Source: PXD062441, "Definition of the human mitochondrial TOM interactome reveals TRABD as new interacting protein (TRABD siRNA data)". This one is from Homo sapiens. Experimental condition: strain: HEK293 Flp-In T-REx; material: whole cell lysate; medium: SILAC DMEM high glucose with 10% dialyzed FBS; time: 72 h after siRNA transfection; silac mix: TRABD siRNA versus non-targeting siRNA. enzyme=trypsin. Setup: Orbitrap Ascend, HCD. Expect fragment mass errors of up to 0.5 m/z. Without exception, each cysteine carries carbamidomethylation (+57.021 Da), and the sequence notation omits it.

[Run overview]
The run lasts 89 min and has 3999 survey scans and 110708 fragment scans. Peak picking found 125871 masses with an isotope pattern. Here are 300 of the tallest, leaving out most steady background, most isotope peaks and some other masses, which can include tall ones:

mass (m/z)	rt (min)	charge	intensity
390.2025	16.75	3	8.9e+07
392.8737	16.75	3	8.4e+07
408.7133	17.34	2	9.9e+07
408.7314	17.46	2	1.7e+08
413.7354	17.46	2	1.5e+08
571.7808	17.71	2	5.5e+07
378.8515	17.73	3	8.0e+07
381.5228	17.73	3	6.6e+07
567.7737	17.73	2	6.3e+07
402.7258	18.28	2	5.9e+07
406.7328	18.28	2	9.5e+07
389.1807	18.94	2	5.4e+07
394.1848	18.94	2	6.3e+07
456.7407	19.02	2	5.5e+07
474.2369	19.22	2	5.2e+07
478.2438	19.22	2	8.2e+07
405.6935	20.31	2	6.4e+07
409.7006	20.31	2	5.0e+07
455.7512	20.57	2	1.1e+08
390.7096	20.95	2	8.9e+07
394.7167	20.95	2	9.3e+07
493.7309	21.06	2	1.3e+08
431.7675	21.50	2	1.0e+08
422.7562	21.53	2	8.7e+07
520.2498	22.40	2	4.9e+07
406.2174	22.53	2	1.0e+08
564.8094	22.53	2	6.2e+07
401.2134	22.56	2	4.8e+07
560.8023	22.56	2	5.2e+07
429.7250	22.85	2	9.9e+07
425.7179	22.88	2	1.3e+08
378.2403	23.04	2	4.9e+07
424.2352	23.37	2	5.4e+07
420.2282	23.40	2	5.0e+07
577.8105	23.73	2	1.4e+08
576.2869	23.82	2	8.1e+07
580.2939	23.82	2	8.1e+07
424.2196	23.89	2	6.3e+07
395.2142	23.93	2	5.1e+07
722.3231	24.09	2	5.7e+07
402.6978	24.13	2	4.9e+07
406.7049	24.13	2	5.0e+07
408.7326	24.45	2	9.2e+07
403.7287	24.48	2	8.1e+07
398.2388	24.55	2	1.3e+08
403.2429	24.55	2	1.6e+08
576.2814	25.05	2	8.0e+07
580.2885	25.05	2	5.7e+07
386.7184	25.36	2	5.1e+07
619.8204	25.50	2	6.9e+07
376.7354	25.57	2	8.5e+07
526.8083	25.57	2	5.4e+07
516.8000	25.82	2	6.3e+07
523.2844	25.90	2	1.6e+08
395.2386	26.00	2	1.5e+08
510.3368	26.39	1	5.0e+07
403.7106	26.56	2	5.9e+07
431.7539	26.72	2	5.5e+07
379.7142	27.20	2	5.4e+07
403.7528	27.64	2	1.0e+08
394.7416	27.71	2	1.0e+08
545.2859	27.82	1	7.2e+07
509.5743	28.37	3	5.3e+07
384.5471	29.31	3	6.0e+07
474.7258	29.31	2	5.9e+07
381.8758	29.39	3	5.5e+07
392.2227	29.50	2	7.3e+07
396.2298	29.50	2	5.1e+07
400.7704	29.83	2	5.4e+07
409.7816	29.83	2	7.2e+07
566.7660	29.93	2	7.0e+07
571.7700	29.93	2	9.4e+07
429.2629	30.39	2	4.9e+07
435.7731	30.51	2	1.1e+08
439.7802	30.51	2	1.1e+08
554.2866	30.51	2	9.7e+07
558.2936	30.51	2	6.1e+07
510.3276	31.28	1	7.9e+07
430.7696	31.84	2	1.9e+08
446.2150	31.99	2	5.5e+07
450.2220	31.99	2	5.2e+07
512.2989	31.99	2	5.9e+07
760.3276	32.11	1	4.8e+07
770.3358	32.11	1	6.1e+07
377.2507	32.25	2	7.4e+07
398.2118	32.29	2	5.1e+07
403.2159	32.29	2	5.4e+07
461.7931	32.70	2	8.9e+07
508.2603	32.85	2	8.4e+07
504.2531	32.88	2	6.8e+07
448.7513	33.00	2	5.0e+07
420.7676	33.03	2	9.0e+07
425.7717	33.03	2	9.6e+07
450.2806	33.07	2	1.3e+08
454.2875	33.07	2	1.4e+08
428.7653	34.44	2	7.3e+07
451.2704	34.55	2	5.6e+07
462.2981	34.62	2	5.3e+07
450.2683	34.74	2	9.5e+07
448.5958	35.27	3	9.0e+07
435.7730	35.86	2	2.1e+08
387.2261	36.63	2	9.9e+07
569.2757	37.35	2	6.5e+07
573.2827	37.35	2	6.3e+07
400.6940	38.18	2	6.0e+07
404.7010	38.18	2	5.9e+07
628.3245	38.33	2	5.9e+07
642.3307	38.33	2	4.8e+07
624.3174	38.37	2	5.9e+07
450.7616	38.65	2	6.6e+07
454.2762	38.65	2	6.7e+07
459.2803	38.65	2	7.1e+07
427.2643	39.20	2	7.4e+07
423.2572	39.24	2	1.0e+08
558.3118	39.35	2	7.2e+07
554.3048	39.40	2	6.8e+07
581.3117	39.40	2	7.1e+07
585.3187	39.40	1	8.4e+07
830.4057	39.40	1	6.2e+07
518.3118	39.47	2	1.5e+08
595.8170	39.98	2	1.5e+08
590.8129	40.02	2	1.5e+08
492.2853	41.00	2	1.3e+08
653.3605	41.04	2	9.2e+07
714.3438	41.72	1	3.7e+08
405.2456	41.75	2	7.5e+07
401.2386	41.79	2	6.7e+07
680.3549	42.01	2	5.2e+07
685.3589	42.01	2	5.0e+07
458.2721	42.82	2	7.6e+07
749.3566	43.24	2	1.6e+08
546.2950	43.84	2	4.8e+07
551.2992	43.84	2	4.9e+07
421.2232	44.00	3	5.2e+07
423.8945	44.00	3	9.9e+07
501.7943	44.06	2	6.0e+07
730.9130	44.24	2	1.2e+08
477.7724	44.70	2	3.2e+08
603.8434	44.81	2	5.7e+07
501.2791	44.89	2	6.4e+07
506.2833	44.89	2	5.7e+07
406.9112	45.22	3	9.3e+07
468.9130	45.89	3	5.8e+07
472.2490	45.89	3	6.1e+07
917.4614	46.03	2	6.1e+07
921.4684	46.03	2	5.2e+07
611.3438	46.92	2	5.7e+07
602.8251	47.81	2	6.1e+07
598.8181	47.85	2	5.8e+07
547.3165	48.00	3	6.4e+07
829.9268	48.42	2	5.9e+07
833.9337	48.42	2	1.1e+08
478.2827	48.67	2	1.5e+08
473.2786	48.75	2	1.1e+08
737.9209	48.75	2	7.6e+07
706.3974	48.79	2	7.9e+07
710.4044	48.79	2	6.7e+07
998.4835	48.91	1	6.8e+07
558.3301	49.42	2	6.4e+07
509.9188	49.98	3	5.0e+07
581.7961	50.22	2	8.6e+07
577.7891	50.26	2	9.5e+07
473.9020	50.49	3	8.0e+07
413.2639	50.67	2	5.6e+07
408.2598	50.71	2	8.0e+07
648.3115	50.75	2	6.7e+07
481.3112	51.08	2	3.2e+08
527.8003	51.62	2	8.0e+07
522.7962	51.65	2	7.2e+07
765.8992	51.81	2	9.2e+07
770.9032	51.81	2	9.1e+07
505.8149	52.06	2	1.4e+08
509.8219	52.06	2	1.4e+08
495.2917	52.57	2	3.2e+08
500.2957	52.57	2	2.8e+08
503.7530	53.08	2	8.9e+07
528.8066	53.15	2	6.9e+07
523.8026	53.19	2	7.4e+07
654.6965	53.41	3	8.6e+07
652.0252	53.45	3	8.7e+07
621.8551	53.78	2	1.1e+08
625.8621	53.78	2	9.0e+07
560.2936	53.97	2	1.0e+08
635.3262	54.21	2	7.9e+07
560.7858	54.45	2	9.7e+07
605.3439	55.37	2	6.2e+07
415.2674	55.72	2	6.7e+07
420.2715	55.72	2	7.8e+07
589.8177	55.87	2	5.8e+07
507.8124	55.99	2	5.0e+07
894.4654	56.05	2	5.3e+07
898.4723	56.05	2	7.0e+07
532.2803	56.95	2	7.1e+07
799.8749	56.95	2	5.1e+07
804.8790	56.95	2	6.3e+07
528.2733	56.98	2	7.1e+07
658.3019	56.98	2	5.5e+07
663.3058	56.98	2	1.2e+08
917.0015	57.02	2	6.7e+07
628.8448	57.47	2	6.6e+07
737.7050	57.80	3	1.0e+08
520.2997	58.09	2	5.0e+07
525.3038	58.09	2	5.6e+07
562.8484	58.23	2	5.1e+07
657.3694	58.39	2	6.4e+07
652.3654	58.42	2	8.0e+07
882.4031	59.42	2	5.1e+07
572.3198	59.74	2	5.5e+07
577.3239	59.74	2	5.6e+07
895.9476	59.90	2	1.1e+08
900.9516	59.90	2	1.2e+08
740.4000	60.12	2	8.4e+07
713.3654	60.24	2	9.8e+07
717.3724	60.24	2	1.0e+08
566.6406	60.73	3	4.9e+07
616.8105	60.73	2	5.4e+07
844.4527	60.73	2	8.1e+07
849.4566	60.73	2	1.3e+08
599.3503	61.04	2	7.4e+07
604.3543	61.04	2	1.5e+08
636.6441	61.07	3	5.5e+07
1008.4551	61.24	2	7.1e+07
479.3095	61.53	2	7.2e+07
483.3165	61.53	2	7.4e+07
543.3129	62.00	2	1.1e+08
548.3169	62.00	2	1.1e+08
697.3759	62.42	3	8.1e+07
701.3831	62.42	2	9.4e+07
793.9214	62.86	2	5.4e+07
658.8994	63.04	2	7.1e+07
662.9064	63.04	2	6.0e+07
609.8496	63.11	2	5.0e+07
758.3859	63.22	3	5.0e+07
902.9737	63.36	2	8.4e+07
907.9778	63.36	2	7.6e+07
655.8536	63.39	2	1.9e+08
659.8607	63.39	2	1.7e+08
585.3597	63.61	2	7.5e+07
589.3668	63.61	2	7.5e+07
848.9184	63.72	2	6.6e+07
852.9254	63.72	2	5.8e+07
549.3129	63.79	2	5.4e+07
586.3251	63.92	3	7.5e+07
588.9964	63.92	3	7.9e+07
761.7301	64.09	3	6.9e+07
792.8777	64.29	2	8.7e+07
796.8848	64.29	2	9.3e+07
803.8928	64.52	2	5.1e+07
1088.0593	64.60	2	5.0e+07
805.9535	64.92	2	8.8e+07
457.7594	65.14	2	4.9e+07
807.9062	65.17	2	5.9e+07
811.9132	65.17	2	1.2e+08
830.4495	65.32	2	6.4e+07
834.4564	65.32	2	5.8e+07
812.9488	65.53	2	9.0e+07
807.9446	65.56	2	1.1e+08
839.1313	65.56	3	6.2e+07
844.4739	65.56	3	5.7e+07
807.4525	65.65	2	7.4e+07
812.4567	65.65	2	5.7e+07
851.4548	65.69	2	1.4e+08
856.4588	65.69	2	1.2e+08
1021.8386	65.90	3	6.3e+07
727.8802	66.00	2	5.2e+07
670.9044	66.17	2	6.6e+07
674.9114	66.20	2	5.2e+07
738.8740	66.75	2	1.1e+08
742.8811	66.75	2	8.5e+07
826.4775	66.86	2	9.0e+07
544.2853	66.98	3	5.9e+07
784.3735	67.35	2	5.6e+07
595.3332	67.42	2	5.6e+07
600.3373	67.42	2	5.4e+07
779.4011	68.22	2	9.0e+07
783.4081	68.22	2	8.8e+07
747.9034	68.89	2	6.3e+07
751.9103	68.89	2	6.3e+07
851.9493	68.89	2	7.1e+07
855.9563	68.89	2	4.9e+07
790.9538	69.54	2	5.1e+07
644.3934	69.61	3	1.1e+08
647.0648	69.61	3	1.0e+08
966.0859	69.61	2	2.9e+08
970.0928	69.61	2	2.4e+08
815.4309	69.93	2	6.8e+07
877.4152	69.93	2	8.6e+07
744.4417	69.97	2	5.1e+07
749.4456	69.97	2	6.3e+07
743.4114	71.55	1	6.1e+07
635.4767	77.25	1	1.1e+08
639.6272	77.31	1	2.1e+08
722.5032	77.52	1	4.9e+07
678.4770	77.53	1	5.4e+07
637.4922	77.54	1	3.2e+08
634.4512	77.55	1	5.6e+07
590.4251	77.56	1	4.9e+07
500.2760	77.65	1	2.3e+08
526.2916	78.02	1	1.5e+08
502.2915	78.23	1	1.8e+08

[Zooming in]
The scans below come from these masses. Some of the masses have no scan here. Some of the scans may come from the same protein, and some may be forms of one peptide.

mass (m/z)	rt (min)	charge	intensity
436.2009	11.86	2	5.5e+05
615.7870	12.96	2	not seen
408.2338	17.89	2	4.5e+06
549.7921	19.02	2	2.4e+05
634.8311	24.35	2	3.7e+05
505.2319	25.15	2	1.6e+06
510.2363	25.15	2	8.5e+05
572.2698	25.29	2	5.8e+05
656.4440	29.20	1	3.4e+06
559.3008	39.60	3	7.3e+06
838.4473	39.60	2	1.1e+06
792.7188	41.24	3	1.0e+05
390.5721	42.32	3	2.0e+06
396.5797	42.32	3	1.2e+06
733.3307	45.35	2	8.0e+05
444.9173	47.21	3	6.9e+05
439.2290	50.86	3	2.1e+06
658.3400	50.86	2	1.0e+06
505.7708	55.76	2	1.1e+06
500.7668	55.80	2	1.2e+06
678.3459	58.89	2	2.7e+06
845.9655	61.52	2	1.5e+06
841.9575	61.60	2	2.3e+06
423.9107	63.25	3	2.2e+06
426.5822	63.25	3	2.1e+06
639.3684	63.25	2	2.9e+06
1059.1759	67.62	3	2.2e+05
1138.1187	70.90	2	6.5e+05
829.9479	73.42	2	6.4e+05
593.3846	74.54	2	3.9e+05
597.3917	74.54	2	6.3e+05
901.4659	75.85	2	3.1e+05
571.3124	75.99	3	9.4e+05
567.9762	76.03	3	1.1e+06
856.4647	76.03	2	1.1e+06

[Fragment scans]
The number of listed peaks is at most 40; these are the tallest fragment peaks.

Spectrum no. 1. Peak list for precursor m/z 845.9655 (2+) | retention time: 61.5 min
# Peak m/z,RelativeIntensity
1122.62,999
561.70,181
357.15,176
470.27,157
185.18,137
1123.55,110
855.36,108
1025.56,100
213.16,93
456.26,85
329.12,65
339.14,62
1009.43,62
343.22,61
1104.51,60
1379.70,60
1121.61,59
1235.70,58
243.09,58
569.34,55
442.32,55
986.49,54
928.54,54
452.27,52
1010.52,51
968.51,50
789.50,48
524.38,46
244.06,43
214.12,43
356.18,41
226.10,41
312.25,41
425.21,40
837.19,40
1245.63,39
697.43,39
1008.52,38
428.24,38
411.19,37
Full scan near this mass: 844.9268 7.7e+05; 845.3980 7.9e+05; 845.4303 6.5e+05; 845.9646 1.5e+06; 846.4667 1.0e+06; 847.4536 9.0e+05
Top hit: VLVSGLPPSGSWQDLK[Label:13C(6)15N(2)] (strong, 90%)
Source protein: Serine/arginine-rich splicing factor 9 (SRSF9, Q13242)
Peak annotations:
697.43: y5+
928.54: y8+
1025.56: y9+
1122.62: y10+
561.70: y10++
1235.70: y11+
1379.70: y13+
213.16: b2+
312.25: b3+
456.26: b5+
569.34: b6+
1008.52: y9-NH3+
1104.51: y10-H2O+
185.18: a2+
428.24: a5+
837.19: precursor-H2O++
1123.55: y10+ 13C

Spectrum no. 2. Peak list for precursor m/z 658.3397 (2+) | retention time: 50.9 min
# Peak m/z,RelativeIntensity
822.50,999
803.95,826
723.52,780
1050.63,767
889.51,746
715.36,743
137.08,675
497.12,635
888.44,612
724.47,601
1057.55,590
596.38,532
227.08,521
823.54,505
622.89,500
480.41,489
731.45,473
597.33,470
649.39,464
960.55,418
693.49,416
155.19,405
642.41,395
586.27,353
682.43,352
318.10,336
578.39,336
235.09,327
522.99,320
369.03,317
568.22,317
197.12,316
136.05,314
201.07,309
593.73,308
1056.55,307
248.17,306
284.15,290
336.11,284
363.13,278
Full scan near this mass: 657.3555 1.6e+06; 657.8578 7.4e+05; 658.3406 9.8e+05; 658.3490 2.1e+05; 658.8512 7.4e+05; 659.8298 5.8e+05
Top hit: EK[Label:13C(6)15N(2)]DLEDLFYK[Label:13C(6)15N(2)] (very strong, 99%)
Source protein: Serine/arginine-rich splicing factor 9 (SRSF9, Q13242)
Peak annotations:
155.19: y1+
578.39: y4+
693.49: y5+
822.50: y6+
1050.63: y8+
363.13: b3-H2O+
649.39: precursor-H2O++
136.05: Y immonium
823.54: y6+ 13C

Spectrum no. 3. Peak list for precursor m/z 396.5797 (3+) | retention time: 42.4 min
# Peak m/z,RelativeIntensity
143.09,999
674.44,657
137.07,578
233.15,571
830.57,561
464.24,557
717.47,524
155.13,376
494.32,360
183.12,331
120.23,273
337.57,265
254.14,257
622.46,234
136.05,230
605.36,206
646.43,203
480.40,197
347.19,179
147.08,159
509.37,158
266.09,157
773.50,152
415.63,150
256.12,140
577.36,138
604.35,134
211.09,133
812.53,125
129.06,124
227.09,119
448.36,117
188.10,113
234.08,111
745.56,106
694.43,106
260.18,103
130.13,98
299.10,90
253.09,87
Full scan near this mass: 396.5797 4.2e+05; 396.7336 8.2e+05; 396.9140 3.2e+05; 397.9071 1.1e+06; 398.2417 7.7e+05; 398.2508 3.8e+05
Top hit: FIPLAR[Label:13C(6)15N(4)]PEVK[Label:13C(6)15N(2)] (very strong, 99%)
Source protein: Deoxynucleoside triphosphate triphosphohydrolase SAMHD1 (SAMHD1, Q9Y3Z3)
Peak annotations:
155.13: y1+
254.14: y2+
480.40: y4+
646.43: y5+
717.47: y6+
830.57: y7+
464.24: y8++
137.07: y1-H2O+
812.53: y7-H2O+
233.15: a2+

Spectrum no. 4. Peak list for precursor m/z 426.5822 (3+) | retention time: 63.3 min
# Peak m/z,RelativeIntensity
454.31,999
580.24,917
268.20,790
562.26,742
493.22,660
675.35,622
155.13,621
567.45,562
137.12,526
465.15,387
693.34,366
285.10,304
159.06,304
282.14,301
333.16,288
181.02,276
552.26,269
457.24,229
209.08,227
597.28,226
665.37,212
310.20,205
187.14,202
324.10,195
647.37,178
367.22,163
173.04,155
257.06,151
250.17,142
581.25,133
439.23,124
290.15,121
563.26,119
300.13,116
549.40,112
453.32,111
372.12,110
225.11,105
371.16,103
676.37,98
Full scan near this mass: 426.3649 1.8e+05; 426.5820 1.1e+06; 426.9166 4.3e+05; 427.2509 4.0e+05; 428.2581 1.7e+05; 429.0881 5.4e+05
Top hit: EPFHSILSVLK[Label:13C(6)15N(2)] (very strong, 99%)
Source protein: NAD(P)H-hydrate epimerase (NAXE, Q8NCW5)
Peak annotations:
155.13: y1+
268.20: y2+
367.22: y3+
454.31: y4+
567.45: y5+
300.13: b5++
562.26: b10++
137.12: y1-H2O+
250.17: y2-H2O+
209.08: b2-H2O+
493.22: b4-H2O+

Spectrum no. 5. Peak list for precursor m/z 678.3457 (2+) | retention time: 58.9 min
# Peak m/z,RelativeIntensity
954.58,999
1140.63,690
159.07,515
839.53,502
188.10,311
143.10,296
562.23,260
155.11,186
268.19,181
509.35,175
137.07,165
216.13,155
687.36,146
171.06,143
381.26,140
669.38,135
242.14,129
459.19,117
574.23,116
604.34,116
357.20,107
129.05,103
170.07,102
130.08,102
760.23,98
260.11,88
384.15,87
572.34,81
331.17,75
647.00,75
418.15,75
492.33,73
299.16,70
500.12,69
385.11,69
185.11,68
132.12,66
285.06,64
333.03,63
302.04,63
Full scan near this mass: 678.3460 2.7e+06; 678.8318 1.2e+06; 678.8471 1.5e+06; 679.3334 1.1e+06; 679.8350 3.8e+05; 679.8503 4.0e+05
Top hit: NTWDCGLQILK[Label:13C(6)15N(2)] (very strong, 99%)
Source protein: Tricarboxylate transport protein, mitochondrial (SLC25A1, P53007)
Peak annotations:
155.11: y1+
268.19: y2+
381.26: y3+
509.35: y4+
839.53: y7+
954.58: y8+
1140.63: y9+
216.13: b2+
137.07: y1-H2O+
492.33: y4-NH3+
384.15: b3-H2O+
500.12: b4-NH3+
188.10: a2+
669.38: precursor-H2O++
159.07: W immonium

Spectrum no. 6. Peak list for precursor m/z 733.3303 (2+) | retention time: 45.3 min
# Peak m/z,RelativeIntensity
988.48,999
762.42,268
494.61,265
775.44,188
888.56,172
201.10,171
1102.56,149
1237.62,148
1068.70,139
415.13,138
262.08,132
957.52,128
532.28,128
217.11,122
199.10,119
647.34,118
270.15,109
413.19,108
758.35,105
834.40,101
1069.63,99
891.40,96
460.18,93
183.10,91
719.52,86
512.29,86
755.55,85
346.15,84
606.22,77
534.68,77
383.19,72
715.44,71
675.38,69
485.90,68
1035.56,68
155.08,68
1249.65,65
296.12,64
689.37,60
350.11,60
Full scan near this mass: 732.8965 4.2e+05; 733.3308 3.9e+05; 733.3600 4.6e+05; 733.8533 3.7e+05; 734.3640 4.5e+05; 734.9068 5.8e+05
Top hit: ESFNPESYELDK[Label:13C(6)15N(2)] (very strong, 99%)
Source protein: Selenide, water dikinase 1 (SEPHS1, P49903)
Peak annotations:
155.08: y1+
270.15: y2+
383.19: y3+
512.29: y4+
675.38: y5+
762.42: y6+
891.40: y7+
988.48: y8+
494.61: y8++
1102.56: y9+
1249.65: y10+
217.11: b2+
485.90: y8-H2O++
199.10: b2-H2O+
346.15: b3-H2O+
460.18: b4-H2O+

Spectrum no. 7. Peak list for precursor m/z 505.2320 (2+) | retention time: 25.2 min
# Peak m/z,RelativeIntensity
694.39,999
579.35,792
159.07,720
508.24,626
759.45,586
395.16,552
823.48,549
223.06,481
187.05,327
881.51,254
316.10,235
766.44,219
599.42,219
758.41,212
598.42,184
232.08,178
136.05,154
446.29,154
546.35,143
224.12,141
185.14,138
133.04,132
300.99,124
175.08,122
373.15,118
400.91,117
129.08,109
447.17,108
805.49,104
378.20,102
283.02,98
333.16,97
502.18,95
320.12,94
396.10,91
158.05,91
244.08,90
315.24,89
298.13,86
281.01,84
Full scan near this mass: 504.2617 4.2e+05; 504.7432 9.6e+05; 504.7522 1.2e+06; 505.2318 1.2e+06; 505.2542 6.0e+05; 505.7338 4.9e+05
Top hit: DAEDAIYGR (very strong, 99%)
Source protein: Serine/arginine-rich splicing factor 9 (SRSF9, Q13242)
Peak annotations:
175.08: y1+
232.08: y2+
395.16: y3+
508.24: y4+
579.35: y5+
694.39: y6+
823.48: y7+
187.05: b2+
316.10: b3+
502.18: b5+
158.05: y1-NH3+
378.20: y3-NH3+
298.13: b3-H2O+
159.07: a2+
136.05: Y immonium
396.10: y3+ 13C

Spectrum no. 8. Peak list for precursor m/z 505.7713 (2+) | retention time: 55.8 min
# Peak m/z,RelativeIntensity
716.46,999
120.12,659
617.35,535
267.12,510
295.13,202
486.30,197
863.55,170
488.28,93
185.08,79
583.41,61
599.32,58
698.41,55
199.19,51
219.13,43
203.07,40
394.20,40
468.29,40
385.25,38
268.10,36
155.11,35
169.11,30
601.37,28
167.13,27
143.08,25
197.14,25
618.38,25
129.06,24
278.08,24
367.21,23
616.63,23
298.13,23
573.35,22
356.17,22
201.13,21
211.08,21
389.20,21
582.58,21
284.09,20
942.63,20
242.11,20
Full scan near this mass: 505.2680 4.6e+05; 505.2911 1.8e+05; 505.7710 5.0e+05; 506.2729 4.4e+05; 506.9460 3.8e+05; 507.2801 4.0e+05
Top hit: FFVMTSLR[Label:13C(6)15N(4)] (very strong, 99%)
Source protein: Tricarboxylate transport protein, mitochondrial (SLC25A1, P53007)
Peak annotations:
185.08: y1+
298.13: y2+
385.25: y3+
486.30: y4+
617.35: y5+
716.46: y6+
863.55: y7+
295.13: b2+
394.20: b3+
167.13: y1-H2O+
367.21: y3-H2O+
468.29: y4-H2O+
599.32: y5-H2O+
698.41: y6-H2O+
278.08: b2-NH3+
267.12: a2+
618.38: y5+ 13C

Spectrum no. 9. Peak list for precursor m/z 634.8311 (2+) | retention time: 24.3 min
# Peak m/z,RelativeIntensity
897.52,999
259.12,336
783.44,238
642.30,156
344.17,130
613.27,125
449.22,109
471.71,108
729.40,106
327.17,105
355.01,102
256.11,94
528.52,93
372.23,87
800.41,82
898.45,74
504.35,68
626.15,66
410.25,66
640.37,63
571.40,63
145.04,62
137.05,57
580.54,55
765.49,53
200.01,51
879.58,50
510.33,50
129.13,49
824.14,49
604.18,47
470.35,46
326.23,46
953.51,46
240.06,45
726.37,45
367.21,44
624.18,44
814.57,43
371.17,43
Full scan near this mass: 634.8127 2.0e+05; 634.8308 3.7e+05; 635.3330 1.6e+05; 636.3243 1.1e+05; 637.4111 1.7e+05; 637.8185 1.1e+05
Top hit: SGNIPAGTTVDTK[Label:13C(6)15N(2)] (very strong, 99%)
Source protein: Protein argonaute-2 (AGO2, Q9UKV8)
Peak annotations:
256.11: y2+
371.17: y3+
470.35: y4+
571.40: y5+
729.40: y7+
800.41: y8+
897.52: y9+
449.22: y9++
145.04: b2+
259.12: b3+
372.23: b4+
898.45: b10+
137.05: y1-H2O+
783.44: y8-NH3+
879.58: y9-H2O+
344.17: a4+

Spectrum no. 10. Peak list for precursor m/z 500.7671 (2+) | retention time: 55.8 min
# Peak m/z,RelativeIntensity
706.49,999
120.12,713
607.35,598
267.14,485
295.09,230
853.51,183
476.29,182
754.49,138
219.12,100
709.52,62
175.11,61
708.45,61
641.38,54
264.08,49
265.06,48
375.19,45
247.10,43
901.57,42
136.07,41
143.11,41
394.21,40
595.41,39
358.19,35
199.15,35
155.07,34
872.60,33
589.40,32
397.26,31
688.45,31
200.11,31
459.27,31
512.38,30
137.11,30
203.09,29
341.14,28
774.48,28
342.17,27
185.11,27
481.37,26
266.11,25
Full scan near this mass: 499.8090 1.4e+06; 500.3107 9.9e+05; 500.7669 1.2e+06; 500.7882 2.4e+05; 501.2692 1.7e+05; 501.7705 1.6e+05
Compared with scan 8, the neutral mass is about 10.01 Da lighter. Recurring here: scan 8's b2+ and b3+. Shifted by that mass: scan 8's y1+ to 175.11, y3+ to 375.19, y4+ to 476.29, y5+ to 607.35, y6+ to 706.49.
Top hit: FFVMTSLR (very strong, 99%)
Source protein: Tricarboxylate transport protein, mitochondrial (SLC25A1, P53007)
Peak annotations:
175.11: y1+
375.19: y3+
476.29: y4+
607.35: y5+
706.49: y6+
853.51: y7+
295.09: b2+
394.21: b3+
358.19: y3-NH3+
459.27: y4-NH3+
589.40: y5-H2O+
688.45: y6-H2O+
267.14: a2+

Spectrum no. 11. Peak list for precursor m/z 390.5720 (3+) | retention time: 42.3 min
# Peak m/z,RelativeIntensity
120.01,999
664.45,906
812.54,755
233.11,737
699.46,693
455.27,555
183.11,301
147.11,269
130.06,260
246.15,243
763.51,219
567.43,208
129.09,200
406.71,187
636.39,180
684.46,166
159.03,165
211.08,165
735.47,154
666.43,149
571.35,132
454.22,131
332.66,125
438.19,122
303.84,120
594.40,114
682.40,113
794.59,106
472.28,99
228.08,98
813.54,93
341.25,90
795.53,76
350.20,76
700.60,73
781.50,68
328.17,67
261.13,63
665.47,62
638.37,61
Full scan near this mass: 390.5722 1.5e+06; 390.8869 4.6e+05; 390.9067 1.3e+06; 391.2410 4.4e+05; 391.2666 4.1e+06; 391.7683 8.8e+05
Against scan 3, this peptide measures about 18.02 Da lighter. Shifted by that mass, divided by the ion's charge: scan 3's y6+ to 699.46, y7+ to 812.54, y8++ to 455.27.
Top hit: FIPLARPEVK (very strong, 99%)
Source protein: Deoxynucleoside triphosphate triphosphohydrolase SAMHD1 (SAMHD1, Q9Y3Z3)
Peak annotations:
147.11: y1+
246.15: y2+
472.28: y4+
699.46: y6+
812.54: y7+
406.71: y7++
455.27: y8++
261.13: b2+
129.09: y1-H2O+
130.06: y1-NH3+
682.40: y6-NH3+
233.11: a2+
120.01: F immonium
700.60: y6+ 13C
813.54: y7+ 13C

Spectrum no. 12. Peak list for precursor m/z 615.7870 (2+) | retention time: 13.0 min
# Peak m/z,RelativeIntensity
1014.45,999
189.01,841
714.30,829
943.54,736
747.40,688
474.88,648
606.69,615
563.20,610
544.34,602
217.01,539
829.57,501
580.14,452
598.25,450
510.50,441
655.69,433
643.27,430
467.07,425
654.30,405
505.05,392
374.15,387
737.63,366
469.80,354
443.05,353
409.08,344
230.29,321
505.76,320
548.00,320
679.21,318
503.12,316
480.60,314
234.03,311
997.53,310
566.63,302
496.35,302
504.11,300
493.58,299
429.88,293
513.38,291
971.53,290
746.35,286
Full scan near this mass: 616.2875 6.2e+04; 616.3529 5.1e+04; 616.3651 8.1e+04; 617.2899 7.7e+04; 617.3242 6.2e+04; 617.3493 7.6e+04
Top hit: SEANDAVNSSTK[Label:13C(6)15N(2)] (very strong, 99%)
Source protein: Protein CASC3 (CASC3, O15234)
Peak annotations:
429.88: y4+
544.34: y5+
643.27: y6+
714.30: y7+
829.57: y8+
943.54: y9+
1014.45: y10+
217.01: b2+
189.01: a2+
606.69: precursor-H2O++

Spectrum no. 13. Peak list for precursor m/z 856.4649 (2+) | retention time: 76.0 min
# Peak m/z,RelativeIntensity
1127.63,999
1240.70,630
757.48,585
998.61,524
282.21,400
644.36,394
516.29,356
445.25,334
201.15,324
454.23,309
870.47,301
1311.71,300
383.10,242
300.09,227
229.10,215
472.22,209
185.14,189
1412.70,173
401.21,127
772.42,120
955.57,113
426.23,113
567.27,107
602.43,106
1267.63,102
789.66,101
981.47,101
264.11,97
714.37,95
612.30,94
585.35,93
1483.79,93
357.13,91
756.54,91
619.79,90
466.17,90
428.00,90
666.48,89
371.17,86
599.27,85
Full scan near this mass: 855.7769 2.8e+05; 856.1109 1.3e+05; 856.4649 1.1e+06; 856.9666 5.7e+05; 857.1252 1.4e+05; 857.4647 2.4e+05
Top hit: DLATALEQLLQAYPR[Label:13C(6)15N(4)] (very strong, 99%)
Source protein: BH3-interacting domain death agonist (BID, P55957)
Peak annotations:
185.14: y1+
282.21: y2+
445.25: y3+
516.29: y4+
644.36: y5+
757.48: y6+
870.47: y7+
998.61: y8+
1127.63: y9+
1240.70: y10+
1311.71: y11+
1412.70: y12+
1483.79: y13+
229.10: b2+
300.09: b3+
401.21: b4+
472.22: b5+
585.35: b6+
714.37: b7+
955.57: b9+
1267.63: b12+
264.11: y2-H2O+
981.47: y8-NH3+
383.10: b4-H2O+
454.23: b5-H2O+
567.27: b6-H2O+
201.15: a2+

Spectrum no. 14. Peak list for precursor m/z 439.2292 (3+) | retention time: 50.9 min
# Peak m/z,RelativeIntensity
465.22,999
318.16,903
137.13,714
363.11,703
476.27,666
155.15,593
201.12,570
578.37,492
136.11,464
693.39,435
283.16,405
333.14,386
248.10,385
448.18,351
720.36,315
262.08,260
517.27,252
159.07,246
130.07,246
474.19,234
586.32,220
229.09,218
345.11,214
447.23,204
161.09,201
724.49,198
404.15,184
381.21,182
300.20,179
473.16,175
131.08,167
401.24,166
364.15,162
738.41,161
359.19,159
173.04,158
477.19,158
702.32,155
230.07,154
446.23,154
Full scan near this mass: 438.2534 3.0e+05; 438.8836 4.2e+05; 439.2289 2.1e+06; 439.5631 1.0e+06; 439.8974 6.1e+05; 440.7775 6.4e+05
Same neutral mass as scan 2, in a different charge state and at about the same time. Recurring here: that scan's y1+, y4+ and y5+.
Top hit: EK[Label:13C(6)15N(2)]DLEDLFYK[Label:13C(6)15N(2)] (very strong, 99%)
Source protein: Serine/arginine-rich splicing factor 9 (SRSF9, Q13242)
Peak annotations:
155.15: y1+
318.16: y2+
465.22: y3+
578.37: y4+
693.39: y5+
381.21: b3+
738.41: b6+
137.13: y1-H2O+
300.20: y2-H2O+
447.23: y3-H2O+
476.27: b4-H2O+
136.11: Y immonium
477.19: b4-H2O+ 13C

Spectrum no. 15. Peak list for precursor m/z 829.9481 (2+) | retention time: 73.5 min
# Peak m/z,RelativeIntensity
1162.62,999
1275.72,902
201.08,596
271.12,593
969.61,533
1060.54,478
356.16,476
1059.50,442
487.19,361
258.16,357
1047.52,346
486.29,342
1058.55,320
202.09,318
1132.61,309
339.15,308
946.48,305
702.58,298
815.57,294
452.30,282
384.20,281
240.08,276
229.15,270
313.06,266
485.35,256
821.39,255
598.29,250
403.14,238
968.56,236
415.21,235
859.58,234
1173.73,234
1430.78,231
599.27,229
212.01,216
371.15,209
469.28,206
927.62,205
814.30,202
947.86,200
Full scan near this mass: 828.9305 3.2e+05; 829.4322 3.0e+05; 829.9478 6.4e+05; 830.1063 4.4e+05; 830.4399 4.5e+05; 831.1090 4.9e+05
Top hit: VGNIIDTMITDAFLK[Label:13C(6)15N(2)] (very strong, 99%)
Source protein: Deoxynucleoside triphosphate triphosphohydrolase SAMHD1 (SAMHD1, Q9Y3Z3)
Peak annotations:
415.21: y3+
486.29: y4+
815.57: y7+
946.48: y8+
1047.52: y9+
1162.62: y10+
1275.72: y11+
271.12: b3+
384.20: b4+
1058.55: b10+
1173.73: b11+
469.28: a5+ or y4-NH3+

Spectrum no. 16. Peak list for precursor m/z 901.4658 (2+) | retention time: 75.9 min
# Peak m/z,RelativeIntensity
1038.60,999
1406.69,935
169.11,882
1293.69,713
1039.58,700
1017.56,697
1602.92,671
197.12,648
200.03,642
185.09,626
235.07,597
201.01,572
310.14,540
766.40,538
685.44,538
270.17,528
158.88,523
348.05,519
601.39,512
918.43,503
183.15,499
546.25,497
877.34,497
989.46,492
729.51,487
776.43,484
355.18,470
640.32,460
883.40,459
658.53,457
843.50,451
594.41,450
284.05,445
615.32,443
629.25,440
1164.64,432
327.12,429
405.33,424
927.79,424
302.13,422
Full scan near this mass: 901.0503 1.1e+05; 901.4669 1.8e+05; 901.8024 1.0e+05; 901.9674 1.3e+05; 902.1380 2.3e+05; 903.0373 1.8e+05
Top hit: AQPVIEFVCEVLDFK[Label:13C(6)15N(2)] (very strong, 99%)
Source protein: Protein argonaute-2 (AGO2, Q9UKV8)
Peak annotations:
302.13: y2+
629.25: y5+
918.43: y7+
1017.56: y8+
1164.64: y9+
1293.69: y10+
1406.69: y11+
1602.92: y13+
200.03: b2+
183.15: b2-NH3+

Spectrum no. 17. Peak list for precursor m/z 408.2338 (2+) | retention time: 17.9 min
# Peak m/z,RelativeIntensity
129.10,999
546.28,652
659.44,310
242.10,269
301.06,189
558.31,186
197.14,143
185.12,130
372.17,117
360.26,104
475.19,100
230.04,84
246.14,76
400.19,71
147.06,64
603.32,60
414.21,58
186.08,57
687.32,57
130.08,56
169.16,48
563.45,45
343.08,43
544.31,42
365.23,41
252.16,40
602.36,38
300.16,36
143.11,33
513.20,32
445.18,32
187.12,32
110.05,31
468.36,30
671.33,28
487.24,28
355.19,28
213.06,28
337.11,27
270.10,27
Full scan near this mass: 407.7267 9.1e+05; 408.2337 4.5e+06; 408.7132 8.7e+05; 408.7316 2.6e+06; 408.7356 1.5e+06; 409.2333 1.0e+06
Top hit: EKPTNVK (very weak, 35%); alternatively QEKSPVK (very weak, 25%); alternatively QLAVAEGK (very weak, 5%); alternatively other (very weak, 35%)
Peak annotations under the best match:
147.06: y1+
246.14: y2+
360.26: y3+
558.31: y5+
355.19: b3+
129.10: y1-H2O+
337.11: b3-H2O+
230.04: a2+

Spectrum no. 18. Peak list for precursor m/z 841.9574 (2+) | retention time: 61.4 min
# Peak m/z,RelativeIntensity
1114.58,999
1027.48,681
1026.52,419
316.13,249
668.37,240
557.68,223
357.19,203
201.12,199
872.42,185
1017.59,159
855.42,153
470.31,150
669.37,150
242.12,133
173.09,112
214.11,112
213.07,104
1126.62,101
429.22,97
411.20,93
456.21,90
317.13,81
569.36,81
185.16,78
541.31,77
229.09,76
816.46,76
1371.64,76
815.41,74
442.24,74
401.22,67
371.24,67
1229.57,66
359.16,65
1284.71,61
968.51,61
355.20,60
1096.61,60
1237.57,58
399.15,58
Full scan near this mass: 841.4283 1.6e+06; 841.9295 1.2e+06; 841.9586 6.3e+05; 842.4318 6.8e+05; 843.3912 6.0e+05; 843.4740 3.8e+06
Against scan 1, this peptide measures about 8.02 Da lighter. Recurring here: that scan's b2+, b5+ and b6+. Moved by the same mass, divided by the ion's charge: scan 1's y9+ to 1017.59, y10+ to 1114.58, y10++ to 557.68, y13+ to 1371.64.
Top hit: VLVSGLPPSGSWQDLK (strong, 90%)
Source protein: Serine/arginine-rich splicing factor 9 (SRSF9, Q13242)
Peak annotations:
1017.59: y9+
1114.58: y10+
557.68: y10++
1284.71: y12+
1371.64: y13+
213.07: b2+
399.15: b4+
456.21: b5+
569.36: b6+
242.12: y2-H2O+
357.19: y3-H2O+
815.41: y7-H2O+
816.46: y7-NH3+
1096.61: y10-H2O+
185.16: a2+
371.24: a4+
541.31: a6+

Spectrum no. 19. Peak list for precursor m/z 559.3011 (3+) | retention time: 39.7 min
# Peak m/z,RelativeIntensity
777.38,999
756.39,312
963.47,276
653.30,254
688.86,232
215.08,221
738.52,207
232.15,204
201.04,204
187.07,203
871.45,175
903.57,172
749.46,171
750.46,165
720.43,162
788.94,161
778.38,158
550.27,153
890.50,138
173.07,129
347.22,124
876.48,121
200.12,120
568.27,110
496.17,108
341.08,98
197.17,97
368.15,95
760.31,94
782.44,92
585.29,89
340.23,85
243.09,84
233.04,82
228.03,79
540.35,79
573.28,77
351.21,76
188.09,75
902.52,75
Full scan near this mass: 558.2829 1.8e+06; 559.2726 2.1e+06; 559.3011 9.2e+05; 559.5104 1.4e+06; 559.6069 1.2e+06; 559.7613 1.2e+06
Top hit: VTVAGLAGK[Label:13C(6)15N(2)]DPVQCSR[Label:13C(6)15N(4)] (strong, 90%)
Source protein: Parkinson disease protein 7 (PARK7, Q99497)
Peak annotations:
756.39: y6+
871.45: y7+
568.27: y10++
653.30: y12++
688.86: y13++
788.94: y15++
201.04: b2+
902.52: b10-H2O+
173.07: a2+

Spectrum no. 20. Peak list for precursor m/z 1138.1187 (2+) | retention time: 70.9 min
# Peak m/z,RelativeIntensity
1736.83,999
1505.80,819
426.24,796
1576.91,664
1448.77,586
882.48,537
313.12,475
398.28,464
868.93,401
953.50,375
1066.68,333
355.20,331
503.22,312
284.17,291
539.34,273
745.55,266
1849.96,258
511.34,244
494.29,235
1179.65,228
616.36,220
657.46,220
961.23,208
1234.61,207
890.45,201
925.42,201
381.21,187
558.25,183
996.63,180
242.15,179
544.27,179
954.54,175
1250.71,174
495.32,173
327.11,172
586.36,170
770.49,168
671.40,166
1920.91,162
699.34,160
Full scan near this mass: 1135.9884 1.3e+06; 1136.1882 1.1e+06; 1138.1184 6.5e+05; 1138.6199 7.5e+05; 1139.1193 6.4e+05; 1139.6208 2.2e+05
Top hit: GLIAAICAGPTALLAHEIGFGSK[Label:13C(6)15N(2)] (very strong, 99%)
Source protein: Parkinson disease protein 7 (PARK7, Q99497)
Peak annotations:
242.15: y2+
503.22: y5+
616.36: y6+
745.55: y7+
882.48: y8+
953.50: y9+
1066.68: y10+
1179.65: y11+
1250.71: y12+
1448.77: y14+
1505.80: y15+
1576.91: y16+
1736.83: y17+
868.93: y17++
1849.96: y18+
925.42: y18++
1920.91: y19+
961.23: y19++
996.63: y20++
284.17: b3+
355.20: b4+
426.24: b5+
539.34: b6+
699.34: b7+
770.49: b8+
327.11: a4+
398.28: a5+
511.34: a6+
671.40: a7+
954.54: y9+ 13C

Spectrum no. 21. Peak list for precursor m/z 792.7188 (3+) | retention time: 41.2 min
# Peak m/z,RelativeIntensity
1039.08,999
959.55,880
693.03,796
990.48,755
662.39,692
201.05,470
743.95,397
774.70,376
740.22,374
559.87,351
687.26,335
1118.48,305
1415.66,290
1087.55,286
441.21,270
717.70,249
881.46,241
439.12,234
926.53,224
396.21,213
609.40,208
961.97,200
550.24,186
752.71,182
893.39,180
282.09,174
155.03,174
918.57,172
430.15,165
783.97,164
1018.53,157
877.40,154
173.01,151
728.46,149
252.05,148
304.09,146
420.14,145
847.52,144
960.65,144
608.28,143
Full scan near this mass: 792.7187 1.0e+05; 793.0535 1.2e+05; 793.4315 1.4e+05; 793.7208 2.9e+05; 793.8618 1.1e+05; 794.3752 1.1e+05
Top hit: AEVPGATGGDSPHLQPAEPPGEPR[Label:13C(6)15N(4)] (very strong, 99%)
Source protein: Myelin expression factor 2 (MYEF2, Q9P2K5)
Peak annotations:
282.09: y2+
662.39: y6+
396.21: y7++
959.55: y9+
1087.55: y10+
717.70: y13++
847.52: y16++
926.53: y18++
961.97: y19++
990.48: y20++
1039.08: y21++
693.03: y21+++
201.05: b2+
740.22: b9+
608.28: b7-H2O+
173.01: a2+
752.71: y14-H2O++ or y14-NH3++
960.65: y9+ 13C

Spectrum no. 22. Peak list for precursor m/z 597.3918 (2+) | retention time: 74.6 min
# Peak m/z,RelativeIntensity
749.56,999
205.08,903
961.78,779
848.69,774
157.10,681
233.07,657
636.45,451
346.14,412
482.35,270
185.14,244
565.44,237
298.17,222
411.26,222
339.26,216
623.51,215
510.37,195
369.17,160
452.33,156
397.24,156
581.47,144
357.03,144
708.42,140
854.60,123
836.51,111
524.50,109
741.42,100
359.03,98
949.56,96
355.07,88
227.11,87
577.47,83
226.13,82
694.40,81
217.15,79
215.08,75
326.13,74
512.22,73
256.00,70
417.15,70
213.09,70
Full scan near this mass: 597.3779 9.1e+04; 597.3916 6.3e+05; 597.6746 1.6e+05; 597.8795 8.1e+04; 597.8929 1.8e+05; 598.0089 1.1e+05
Top hit: TMLVLALLLAK[Label:13C(6)15N(2)] (very strong, 99%)
Source protein: BH3-interacting domain death agonist (BID, P55957)
Peak annotations:
226.13: y2+
339.26: y3+
452.33: y4+
565.44: y5+
636.45: y6+
749.56: y7+
848.69: y8+
961.78: y9+
233.07: b2+
346.14: b3+
215.08: b2-H2O+
205.08: a2+
417.15: a4+

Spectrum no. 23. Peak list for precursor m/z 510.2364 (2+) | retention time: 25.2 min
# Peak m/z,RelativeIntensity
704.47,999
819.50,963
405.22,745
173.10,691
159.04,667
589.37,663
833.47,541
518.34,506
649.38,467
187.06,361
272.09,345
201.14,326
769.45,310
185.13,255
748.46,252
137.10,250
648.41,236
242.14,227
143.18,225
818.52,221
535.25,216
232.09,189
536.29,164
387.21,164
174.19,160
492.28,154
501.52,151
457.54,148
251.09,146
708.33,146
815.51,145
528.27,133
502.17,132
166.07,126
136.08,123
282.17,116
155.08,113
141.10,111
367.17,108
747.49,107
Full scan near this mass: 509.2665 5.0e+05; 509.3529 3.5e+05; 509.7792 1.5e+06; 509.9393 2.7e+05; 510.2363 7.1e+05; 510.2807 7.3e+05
Relative to scan 7, this peptide measures about 10.01 Da heavier. Shared peaks include scan 7's b2+ and b5+. Shifted by that mass: scan 7's y1+ to 185.13, y2+ to 242.14, y3+ to 405.22, y4+ to 518.34, y5+ to 589.37.
Top hit: DAEDAIYGR[Label:13C(6)15N(4)] (very strong, 99%)
Source protein: Serine/arginine-rich splicing factor 9 (SRSF9, Q13242)
Peak annotations:
185.13: y1+
242.14: y2+
405.22: y3+
518.34: y4+
589.37: y5+
704.47: y6+
833.47: y7+
187.06: b2+
502.17: b5+
387.21: y3-H2O+
159.04: a2+
501.52: precursor-H2O++
136.08: Y immonium

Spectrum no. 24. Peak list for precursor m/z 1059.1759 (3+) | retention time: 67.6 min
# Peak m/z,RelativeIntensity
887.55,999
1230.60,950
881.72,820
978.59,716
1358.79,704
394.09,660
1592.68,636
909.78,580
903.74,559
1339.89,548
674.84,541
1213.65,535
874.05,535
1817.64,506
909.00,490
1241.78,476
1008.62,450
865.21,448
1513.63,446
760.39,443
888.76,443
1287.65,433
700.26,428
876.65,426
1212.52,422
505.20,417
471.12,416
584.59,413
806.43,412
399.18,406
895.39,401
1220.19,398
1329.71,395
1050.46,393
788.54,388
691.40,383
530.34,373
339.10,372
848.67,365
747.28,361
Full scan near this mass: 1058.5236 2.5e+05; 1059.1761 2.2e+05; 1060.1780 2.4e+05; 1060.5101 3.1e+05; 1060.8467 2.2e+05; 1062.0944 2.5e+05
Top hit: ELDALGHELPVLAPQWEGYDELQTDGNR[Label:13C(6)15N(4)] (moderate, 80%); alternatively other (very weak, 20%)
Source protein: BH3-interacting domain death agonist (BID, P55957), if the peptide is right
Peak annotations:
471.12: y4+
700.26: y6+
1592.68: y13+
1817.64: y15+
909.78: y15++
865.21: b8+
1287.65: b12+
1358.79: b13+

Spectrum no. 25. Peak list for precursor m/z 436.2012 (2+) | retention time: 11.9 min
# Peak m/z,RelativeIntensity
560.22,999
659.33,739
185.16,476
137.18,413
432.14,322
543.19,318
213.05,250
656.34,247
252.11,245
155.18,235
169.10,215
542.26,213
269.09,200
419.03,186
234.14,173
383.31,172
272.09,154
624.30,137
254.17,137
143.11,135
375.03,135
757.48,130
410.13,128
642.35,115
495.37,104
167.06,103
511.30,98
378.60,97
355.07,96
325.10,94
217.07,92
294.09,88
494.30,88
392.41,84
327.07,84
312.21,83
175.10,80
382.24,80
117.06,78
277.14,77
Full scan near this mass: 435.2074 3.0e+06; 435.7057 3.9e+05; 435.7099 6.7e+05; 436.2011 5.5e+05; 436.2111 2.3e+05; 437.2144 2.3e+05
Top hit: DPVQCSR[Label:13C(6)15N(4)] (very strong, 99%)
Source protein: Parkinson disease protein 7 (PARK7, Q99497)
Peak annotations:
272.09: y2+
432.14: y3+
560.22: y4+
659.33: y5+
213.05: b2+
312.21: b3+
167.06: y1-H2O+
254.17: y2-H2O+
543.19: y4-NH3+
294.09: b3-H2O+
185.16: y1+ or a2+

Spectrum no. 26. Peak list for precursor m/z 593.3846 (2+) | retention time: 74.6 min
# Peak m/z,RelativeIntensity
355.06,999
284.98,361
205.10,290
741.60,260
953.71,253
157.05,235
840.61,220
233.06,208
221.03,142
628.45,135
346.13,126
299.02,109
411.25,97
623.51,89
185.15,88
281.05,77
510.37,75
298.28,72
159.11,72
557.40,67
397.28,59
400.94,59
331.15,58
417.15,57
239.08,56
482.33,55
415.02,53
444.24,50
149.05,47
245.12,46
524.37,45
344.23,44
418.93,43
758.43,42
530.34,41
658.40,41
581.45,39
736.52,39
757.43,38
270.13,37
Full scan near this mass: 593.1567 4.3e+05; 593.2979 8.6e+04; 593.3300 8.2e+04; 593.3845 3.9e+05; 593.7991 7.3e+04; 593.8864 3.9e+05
Against scan 22, the neutral mass is about 8.01 Da lighter. The peaks in common include scan 22's b2+ and b3+. Moved by the same mass: that scan's y3+ to 331.15, y4+ to 444.24, y5+ to 557.40, y6+ to 628.45, y7+ to 741.60.
Top hit: TMLVLALLLAK (very strong, 99%)
Source protein: BH3-interacting domain death agonist (BID, P55957)
Peak annotations:
331.15: y3+
444.24: y4+
557.40: y5+
628.45: y6+
741.60: y7+
840.61: y8+
953.71: y9+
233.06: b2+
346.13: b3+
205.10: a2+
530.34: a5+

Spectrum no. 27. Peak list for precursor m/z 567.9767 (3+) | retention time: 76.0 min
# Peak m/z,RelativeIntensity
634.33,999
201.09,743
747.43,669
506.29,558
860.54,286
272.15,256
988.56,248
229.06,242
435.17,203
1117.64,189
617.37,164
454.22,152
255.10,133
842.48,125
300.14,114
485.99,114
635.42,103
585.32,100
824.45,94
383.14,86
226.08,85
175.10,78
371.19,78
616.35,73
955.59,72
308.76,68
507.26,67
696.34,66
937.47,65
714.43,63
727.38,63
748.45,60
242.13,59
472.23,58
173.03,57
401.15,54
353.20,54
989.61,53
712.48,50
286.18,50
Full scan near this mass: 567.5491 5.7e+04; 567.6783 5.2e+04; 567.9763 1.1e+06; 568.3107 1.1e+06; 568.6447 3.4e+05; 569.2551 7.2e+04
Compared with scan 13, this peptide measures about 10.01 Da lighter. The peaks in common include scan 13's b2+, b3+, b4+, b5+, b6+, b7+ and b9+. Moved by the same mass: that scan's y1+ to 175.10, y2+ to 272.15, y3+ to 435.17, y4+ to 506.29, y5+ to 634.33.
Top hit: DLATALEQLLQAYPR (very strong, 99%)
Source protein: BH3-interacting domain death agonist (BID, P55957)
Peak annotations:
175.10: y1+
272.15: y2+
435.17: y3+
506.29: y4+
634.33: y5+
747.43: y6+
860.54: y7+
988.56: y8+
1117.64: y9+
229.06: b2+
300.14: b3+
401.15: b4+
472.23: b5+
585.32: b6+
714.43: b7+
842.48: b8+
955.59: b9+
255.10: y2-NH3+
617.37: y5-NH3+
383.14: b4-H2O+
454.22: b5-H2O+
696.34: b7-H2O+
824.45: b8-H2O+
937.47: b9-H2O+
201.09: a2+
507.26: y4+ 13C
635.42: y5+ 13C
748.45: y6+ 13C
989.61: y8+ 13C

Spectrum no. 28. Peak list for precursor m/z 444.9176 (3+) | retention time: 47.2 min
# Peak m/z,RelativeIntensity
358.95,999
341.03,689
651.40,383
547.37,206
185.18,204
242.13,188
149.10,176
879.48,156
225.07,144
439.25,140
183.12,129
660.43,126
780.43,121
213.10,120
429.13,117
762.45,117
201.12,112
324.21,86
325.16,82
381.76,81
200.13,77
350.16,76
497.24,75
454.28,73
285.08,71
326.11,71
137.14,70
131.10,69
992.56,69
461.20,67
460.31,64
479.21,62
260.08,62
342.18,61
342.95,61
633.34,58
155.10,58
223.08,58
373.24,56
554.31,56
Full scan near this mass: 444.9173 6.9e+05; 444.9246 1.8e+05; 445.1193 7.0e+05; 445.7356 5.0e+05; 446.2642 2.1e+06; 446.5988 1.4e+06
Top hit: IQVLVEPDHFK[Label:13C(6)15N(2)] (very strong, 99%)
Source protein: Galectin-3 (LGALS3, P17931)
Peak annotations:
155.10: y1+
439.25: y3+
554.31: y4+
651.40: y5+
780.43: y6+
879.48: y7+
992.56: y8+
497.24: y8++
242.13: b2+
454.28: b4+
137.14: y1-H2O+
285.08: y2-NH3+
633.34: y5-H2O+
225.07: b2-NH3+
324.21: b3-NH3+
762.45: b7-NH3+ or y6-H2O+

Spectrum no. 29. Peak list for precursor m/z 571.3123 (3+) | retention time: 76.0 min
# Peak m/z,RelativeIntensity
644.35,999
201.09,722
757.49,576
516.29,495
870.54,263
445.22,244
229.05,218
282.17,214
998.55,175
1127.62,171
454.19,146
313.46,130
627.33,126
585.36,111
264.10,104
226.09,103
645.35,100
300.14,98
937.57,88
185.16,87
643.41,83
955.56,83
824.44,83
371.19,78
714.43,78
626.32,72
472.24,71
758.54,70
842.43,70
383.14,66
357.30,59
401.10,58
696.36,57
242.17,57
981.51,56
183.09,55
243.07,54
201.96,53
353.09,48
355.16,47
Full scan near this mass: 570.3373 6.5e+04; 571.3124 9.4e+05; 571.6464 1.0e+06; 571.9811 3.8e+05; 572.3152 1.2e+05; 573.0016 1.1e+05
Same neutral mass as scan 13, at another charge and at about the same time. Recurring here: scan 13's y2+, y3+, y4+, y5+, y6+, y7+, y8+ and y9+.
Top hit: DLATALEQLLQAYPR[Label:13C(6)15N(4)] (very strong, 99%)
Source protein: BH3-interacting domain death agonist (BID, P55957)
Peak annotations:
185.16: y1+
282.17: y2+
445.22: y3+
516.29: y4+
644.35: y5+
757.49: y6+
870.54: y7+
998.55: y8+
1127.62: y9+
229.05: b2+
300.14: b3+
401.10: b4+
472.24: b5+
585.36: b6+
714.43: b7+
842.43: b8+
955.56: b9+
264.10: y2-H2O+
626.32: y5-H2O+
627.33: y5-NH3+
981.51: y8-NH3+
383.14: b4-H2O+
454.19: b5-H2O+
696.36: b7-H2O+
824.44: b8-H2O+
937.57: b9-H2O+
201.09: a2+
645.35: y5+ 13C
758.54: y6+ 13C

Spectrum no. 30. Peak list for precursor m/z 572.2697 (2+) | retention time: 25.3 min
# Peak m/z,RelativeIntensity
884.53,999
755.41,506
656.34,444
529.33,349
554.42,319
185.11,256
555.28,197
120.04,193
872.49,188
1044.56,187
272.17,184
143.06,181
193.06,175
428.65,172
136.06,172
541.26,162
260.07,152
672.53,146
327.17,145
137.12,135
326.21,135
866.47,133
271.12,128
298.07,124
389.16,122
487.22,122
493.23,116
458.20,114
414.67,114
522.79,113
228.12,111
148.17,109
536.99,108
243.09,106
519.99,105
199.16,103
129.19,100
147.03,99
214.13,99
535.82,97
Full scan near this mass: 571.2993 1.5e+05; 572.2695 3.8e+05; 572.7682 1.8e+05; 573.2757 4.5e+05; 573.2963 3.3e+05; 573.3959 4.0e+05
Top hit: VCEVDNELR[Label:13C(6)15N(4)] (very strong, 99%)
Source protein: Deoxynucleoside triphosphate triphosphohydrolase SAMHD1 (SAMHD1, Q9Y3Z3)
Peak annotations:
185.11: y1+
298.07: y2+
541.26: y4+
271.12: y4++
656.34: y5+
755.41: y6+
884.53: y7+
1044.56: y8+
522.79: y8++
260.07: b2+
389.16: b3+
866.47: y7-H2O+
243.09: b2-NH3+

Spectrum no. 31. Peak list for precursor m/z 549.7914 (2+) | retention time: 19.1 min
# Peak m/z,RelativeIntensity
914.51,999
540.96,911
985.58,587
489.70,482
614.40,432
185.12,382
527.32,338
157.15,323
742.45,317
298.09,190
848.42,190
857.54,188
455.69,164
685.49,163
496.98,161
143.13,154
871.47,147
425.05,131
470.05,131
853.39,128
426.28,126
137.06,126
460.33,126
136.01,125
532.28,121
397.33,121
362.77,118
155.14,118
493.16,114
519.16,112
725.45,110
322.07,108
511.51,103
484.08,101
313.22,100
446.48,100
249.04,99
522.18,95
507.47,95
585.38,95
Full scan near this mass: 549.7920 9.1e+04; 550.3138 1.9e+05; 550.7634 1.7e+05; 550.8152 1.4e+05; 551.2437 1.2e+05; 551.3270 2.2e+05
Top hit: IAGDQSTLQR[Label:13C(6)15N(4)] (very strong, 99%)
Source protein: Acid sphingomyelinase-like phosphodiesterase 3b (SMPDL3B, Q92485)
Peak annotations:
313.22: y2+
426.28: y3+
527.32: y4+
614.40: y5+
742.45: y6+
857.54: y7+
914.51: y8+
985.58: y9+
725.45: y6-NH3+
157.15: a2+
185.12: y1+ or b2+
540.96: precursor-H2O++

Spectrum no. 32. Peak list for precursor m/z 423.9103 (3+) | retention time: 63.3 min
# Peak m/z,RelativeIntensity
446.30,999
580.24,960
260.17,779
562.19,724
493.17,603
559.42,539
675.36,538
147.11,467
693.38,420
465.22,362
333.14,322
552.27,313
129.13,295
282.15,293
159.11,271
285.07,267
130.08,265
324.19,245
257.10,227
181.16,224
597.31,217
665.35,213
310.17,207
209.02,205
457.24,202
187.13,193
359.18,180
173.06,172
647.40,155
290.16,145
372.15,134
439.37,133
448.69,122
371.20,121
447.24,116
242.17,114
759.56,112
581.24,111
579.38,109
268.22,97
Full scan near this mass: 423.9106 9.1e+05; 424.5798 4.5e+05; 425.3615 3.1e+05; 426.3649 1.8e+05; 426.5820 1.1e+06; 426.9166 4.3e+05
Against scan 4, this peptide measures about 8.02 Da lighter. Recurring here: scan 4's b10++. Shifted by that mass: that scan's y1+ to 147.11, y2+ to 260.17, y3+ to 359.18, y4+ to 446.30, y5+ to 559.42.
Top hit: EPFHSILSVLK (very strong, 99%)
Source protein: NAD(P)H-hydrate epimerase (NAXE, Q8NCW5)
Peak annotations:
147.11: y1+
260.17: y2+
359.18: y3+
446.30: y4+
559.42: y5+
759.56: y7+
448.69: y8++
562.19: b10++
129.13: y1-H2O+
242.17: y2-H2O+
209.02: b2-H2O+
493.17: b4-H2O+
447.24: y4+ 13C

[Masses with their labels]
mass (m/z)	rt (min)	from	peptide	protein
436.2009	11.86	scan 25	DPVQCSR[Label:13C(6)15N(4)]	PARK7
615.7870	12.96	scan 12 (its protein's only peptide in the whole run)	SEANDAVNSSTK[Label:13C(6)15N(2)]	CASC3 (rests on one peptide)
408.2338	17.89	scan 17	EKPTNVK (only a guess)	-
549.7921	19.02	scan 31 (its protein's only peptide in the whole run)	IAGDQSTLQR[Label:13C(6)15N(4)]	SMPDL3B (rests on one peptide)
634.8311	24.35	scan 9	SGNIPAGTTVDTK[Label:13C(6)15N(2)]	AGO2
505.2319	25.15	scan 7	DAEDAIYGR	SRSF9
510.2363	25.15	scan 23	DAEDAIYGR[Label:13C(6)15N(4)]	SRSF9
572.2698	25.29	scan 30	VCEVDNELR[Label:13C(6)15N(4)]	SAMHD1
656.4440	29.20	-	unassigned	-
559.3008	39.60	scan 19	VTVAGLAGK[Label:13C(6)15N(2)]DPVQCSR[Label:13C(6)15N(4)]	PARK7
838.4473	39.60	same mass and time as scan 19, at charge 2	VTVAGLAGK[Label:13C(6)15N(2)]DPVQCSR[Label:13C(6)15N(4)]	PARK7
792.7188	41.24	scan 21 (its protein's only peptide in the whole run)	AEVPGATGGDSPHLQPAEPPGEPR[Label:13C(6)15N(4)]	MYEF2 (rests on one peptide)
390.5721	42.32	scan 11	FIPLARPEVK	SAMHD1
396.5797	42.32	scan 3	FIPLAR[Label:13C(6)15N(4)]PEVK[Label:13C(6)15N(2)]	SAMHD1
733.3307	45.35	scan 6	ESFNPESYELDK[Label:13C(6)15N(2)]	SEPHS1
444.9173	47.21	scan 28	IQVLVEPDHFK[Label:13C(6)15N(2)]	LGALS3
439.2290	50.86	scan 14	EK[Label:13C(6)15N(2)]DLEDLFYK[Label:13C(6)15N(2)]	SRSF9
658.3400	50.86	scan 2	EK[Label:13C(6)15N(2)]DLEDLFYK[Label:13C(6)15N(2)]	SRSF9
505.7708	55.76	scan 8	FFVMTSLR[Label:13C(6)15N(4)]	SLC25A1
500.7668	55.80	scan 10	FFVMTSLR	SLC25A1
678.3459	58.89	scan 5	NTWDCGLQILK[Label:13C(6)15N(2)]	SLC25A1
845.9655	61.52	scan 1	VLVSGLPPSGSWQDLK[Label:13C(6)15N(2)]	SRSF9
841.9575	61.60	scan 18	VLVSGLPPSGSWQDLK	SRSF9
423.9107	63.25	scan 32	EPFHSILSVLK	NAXE
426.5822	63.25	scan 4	EPFHSILSVLK[Label:13C(6)15N(2)]	NAXE
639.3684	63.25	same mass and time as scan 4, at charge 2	EPFHSILSVLK[Label:13C(6)15N(2)]	NAXE
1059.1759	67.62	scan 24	ELDALGHELPVLAPQWEGYDELQTDGNR[Label:13C(6)15N(4)] (uncertain)	BID, if the peptide is right
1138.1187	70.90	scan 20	GLIAAICAGPTALLAHEIGFGSK[Label:13C(6)15N(2)]	PARK7
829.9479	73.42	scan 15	VGNIIDTMITDAFLK[Label:13C(6)15N(2)]	SAMHD1
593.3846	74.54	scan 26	TMLVLALLLAK	BID
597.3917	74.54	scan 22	TMLVLALLLAK[Label:13C(6)15N(2)]	BID
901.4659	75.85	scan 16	AQPVIEFVCEVLDFK[Label:13C(6)15N(2)]	AGO2
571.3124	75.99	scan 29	DLATALEQLLQAYPR[Label:13C(6)15N(4)]	BID
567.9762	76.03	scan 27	DLATALEQLLQAYPR	BID
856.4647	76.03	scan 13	DLATALEQLLQAYPR[Label:13C(6)15N(4)]	BID

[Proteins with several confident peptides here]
- Scans 1, 2, 7, 14, 18 and 23: 3 peptides of Serine/arginine-rich splicing factor 9 (SRSF9, Q13242). These scans cover residues 27-36, 64-72 and 113-128 of its 221 residues.
- Scans 3, 11, 15 and 30: 3 peptides of Deoxynucleoside triphosphate triphosphohydrolase SAMHD1 (SAMHD1, Q9Y3Z3). These scans cover residues 221-230, 340-348 and 378-392 of its 626 residues.
- Scans 5, 8 and 10: 2 peptides of Tricarboxylate transport protein, mitochondrial (SLC25A1, P53007). These scans cover residues 199-206 and 258-268 of its 311 residues.
- Scans 9 and 16: 2 peptides of Protein argonaute-2 (AGO2, Q9UKV8). These scans cover residues 227-241 and 727-739 of its 859 residues.
- Scans 13, 22, 26, 27 and 29: 2 peptides of BH3-interacting domain death agonist (BID, P55957). These scans cover residues 126-140 and 147-157 of its 195 residues. Scan 24 may belong here too.
- Scans 19, 20 and 25: 3 peptides of Parkinson disease protein 7 (PARK7, Q99497). These scans cover residues 33-48 and 100-122 of its 189 residues.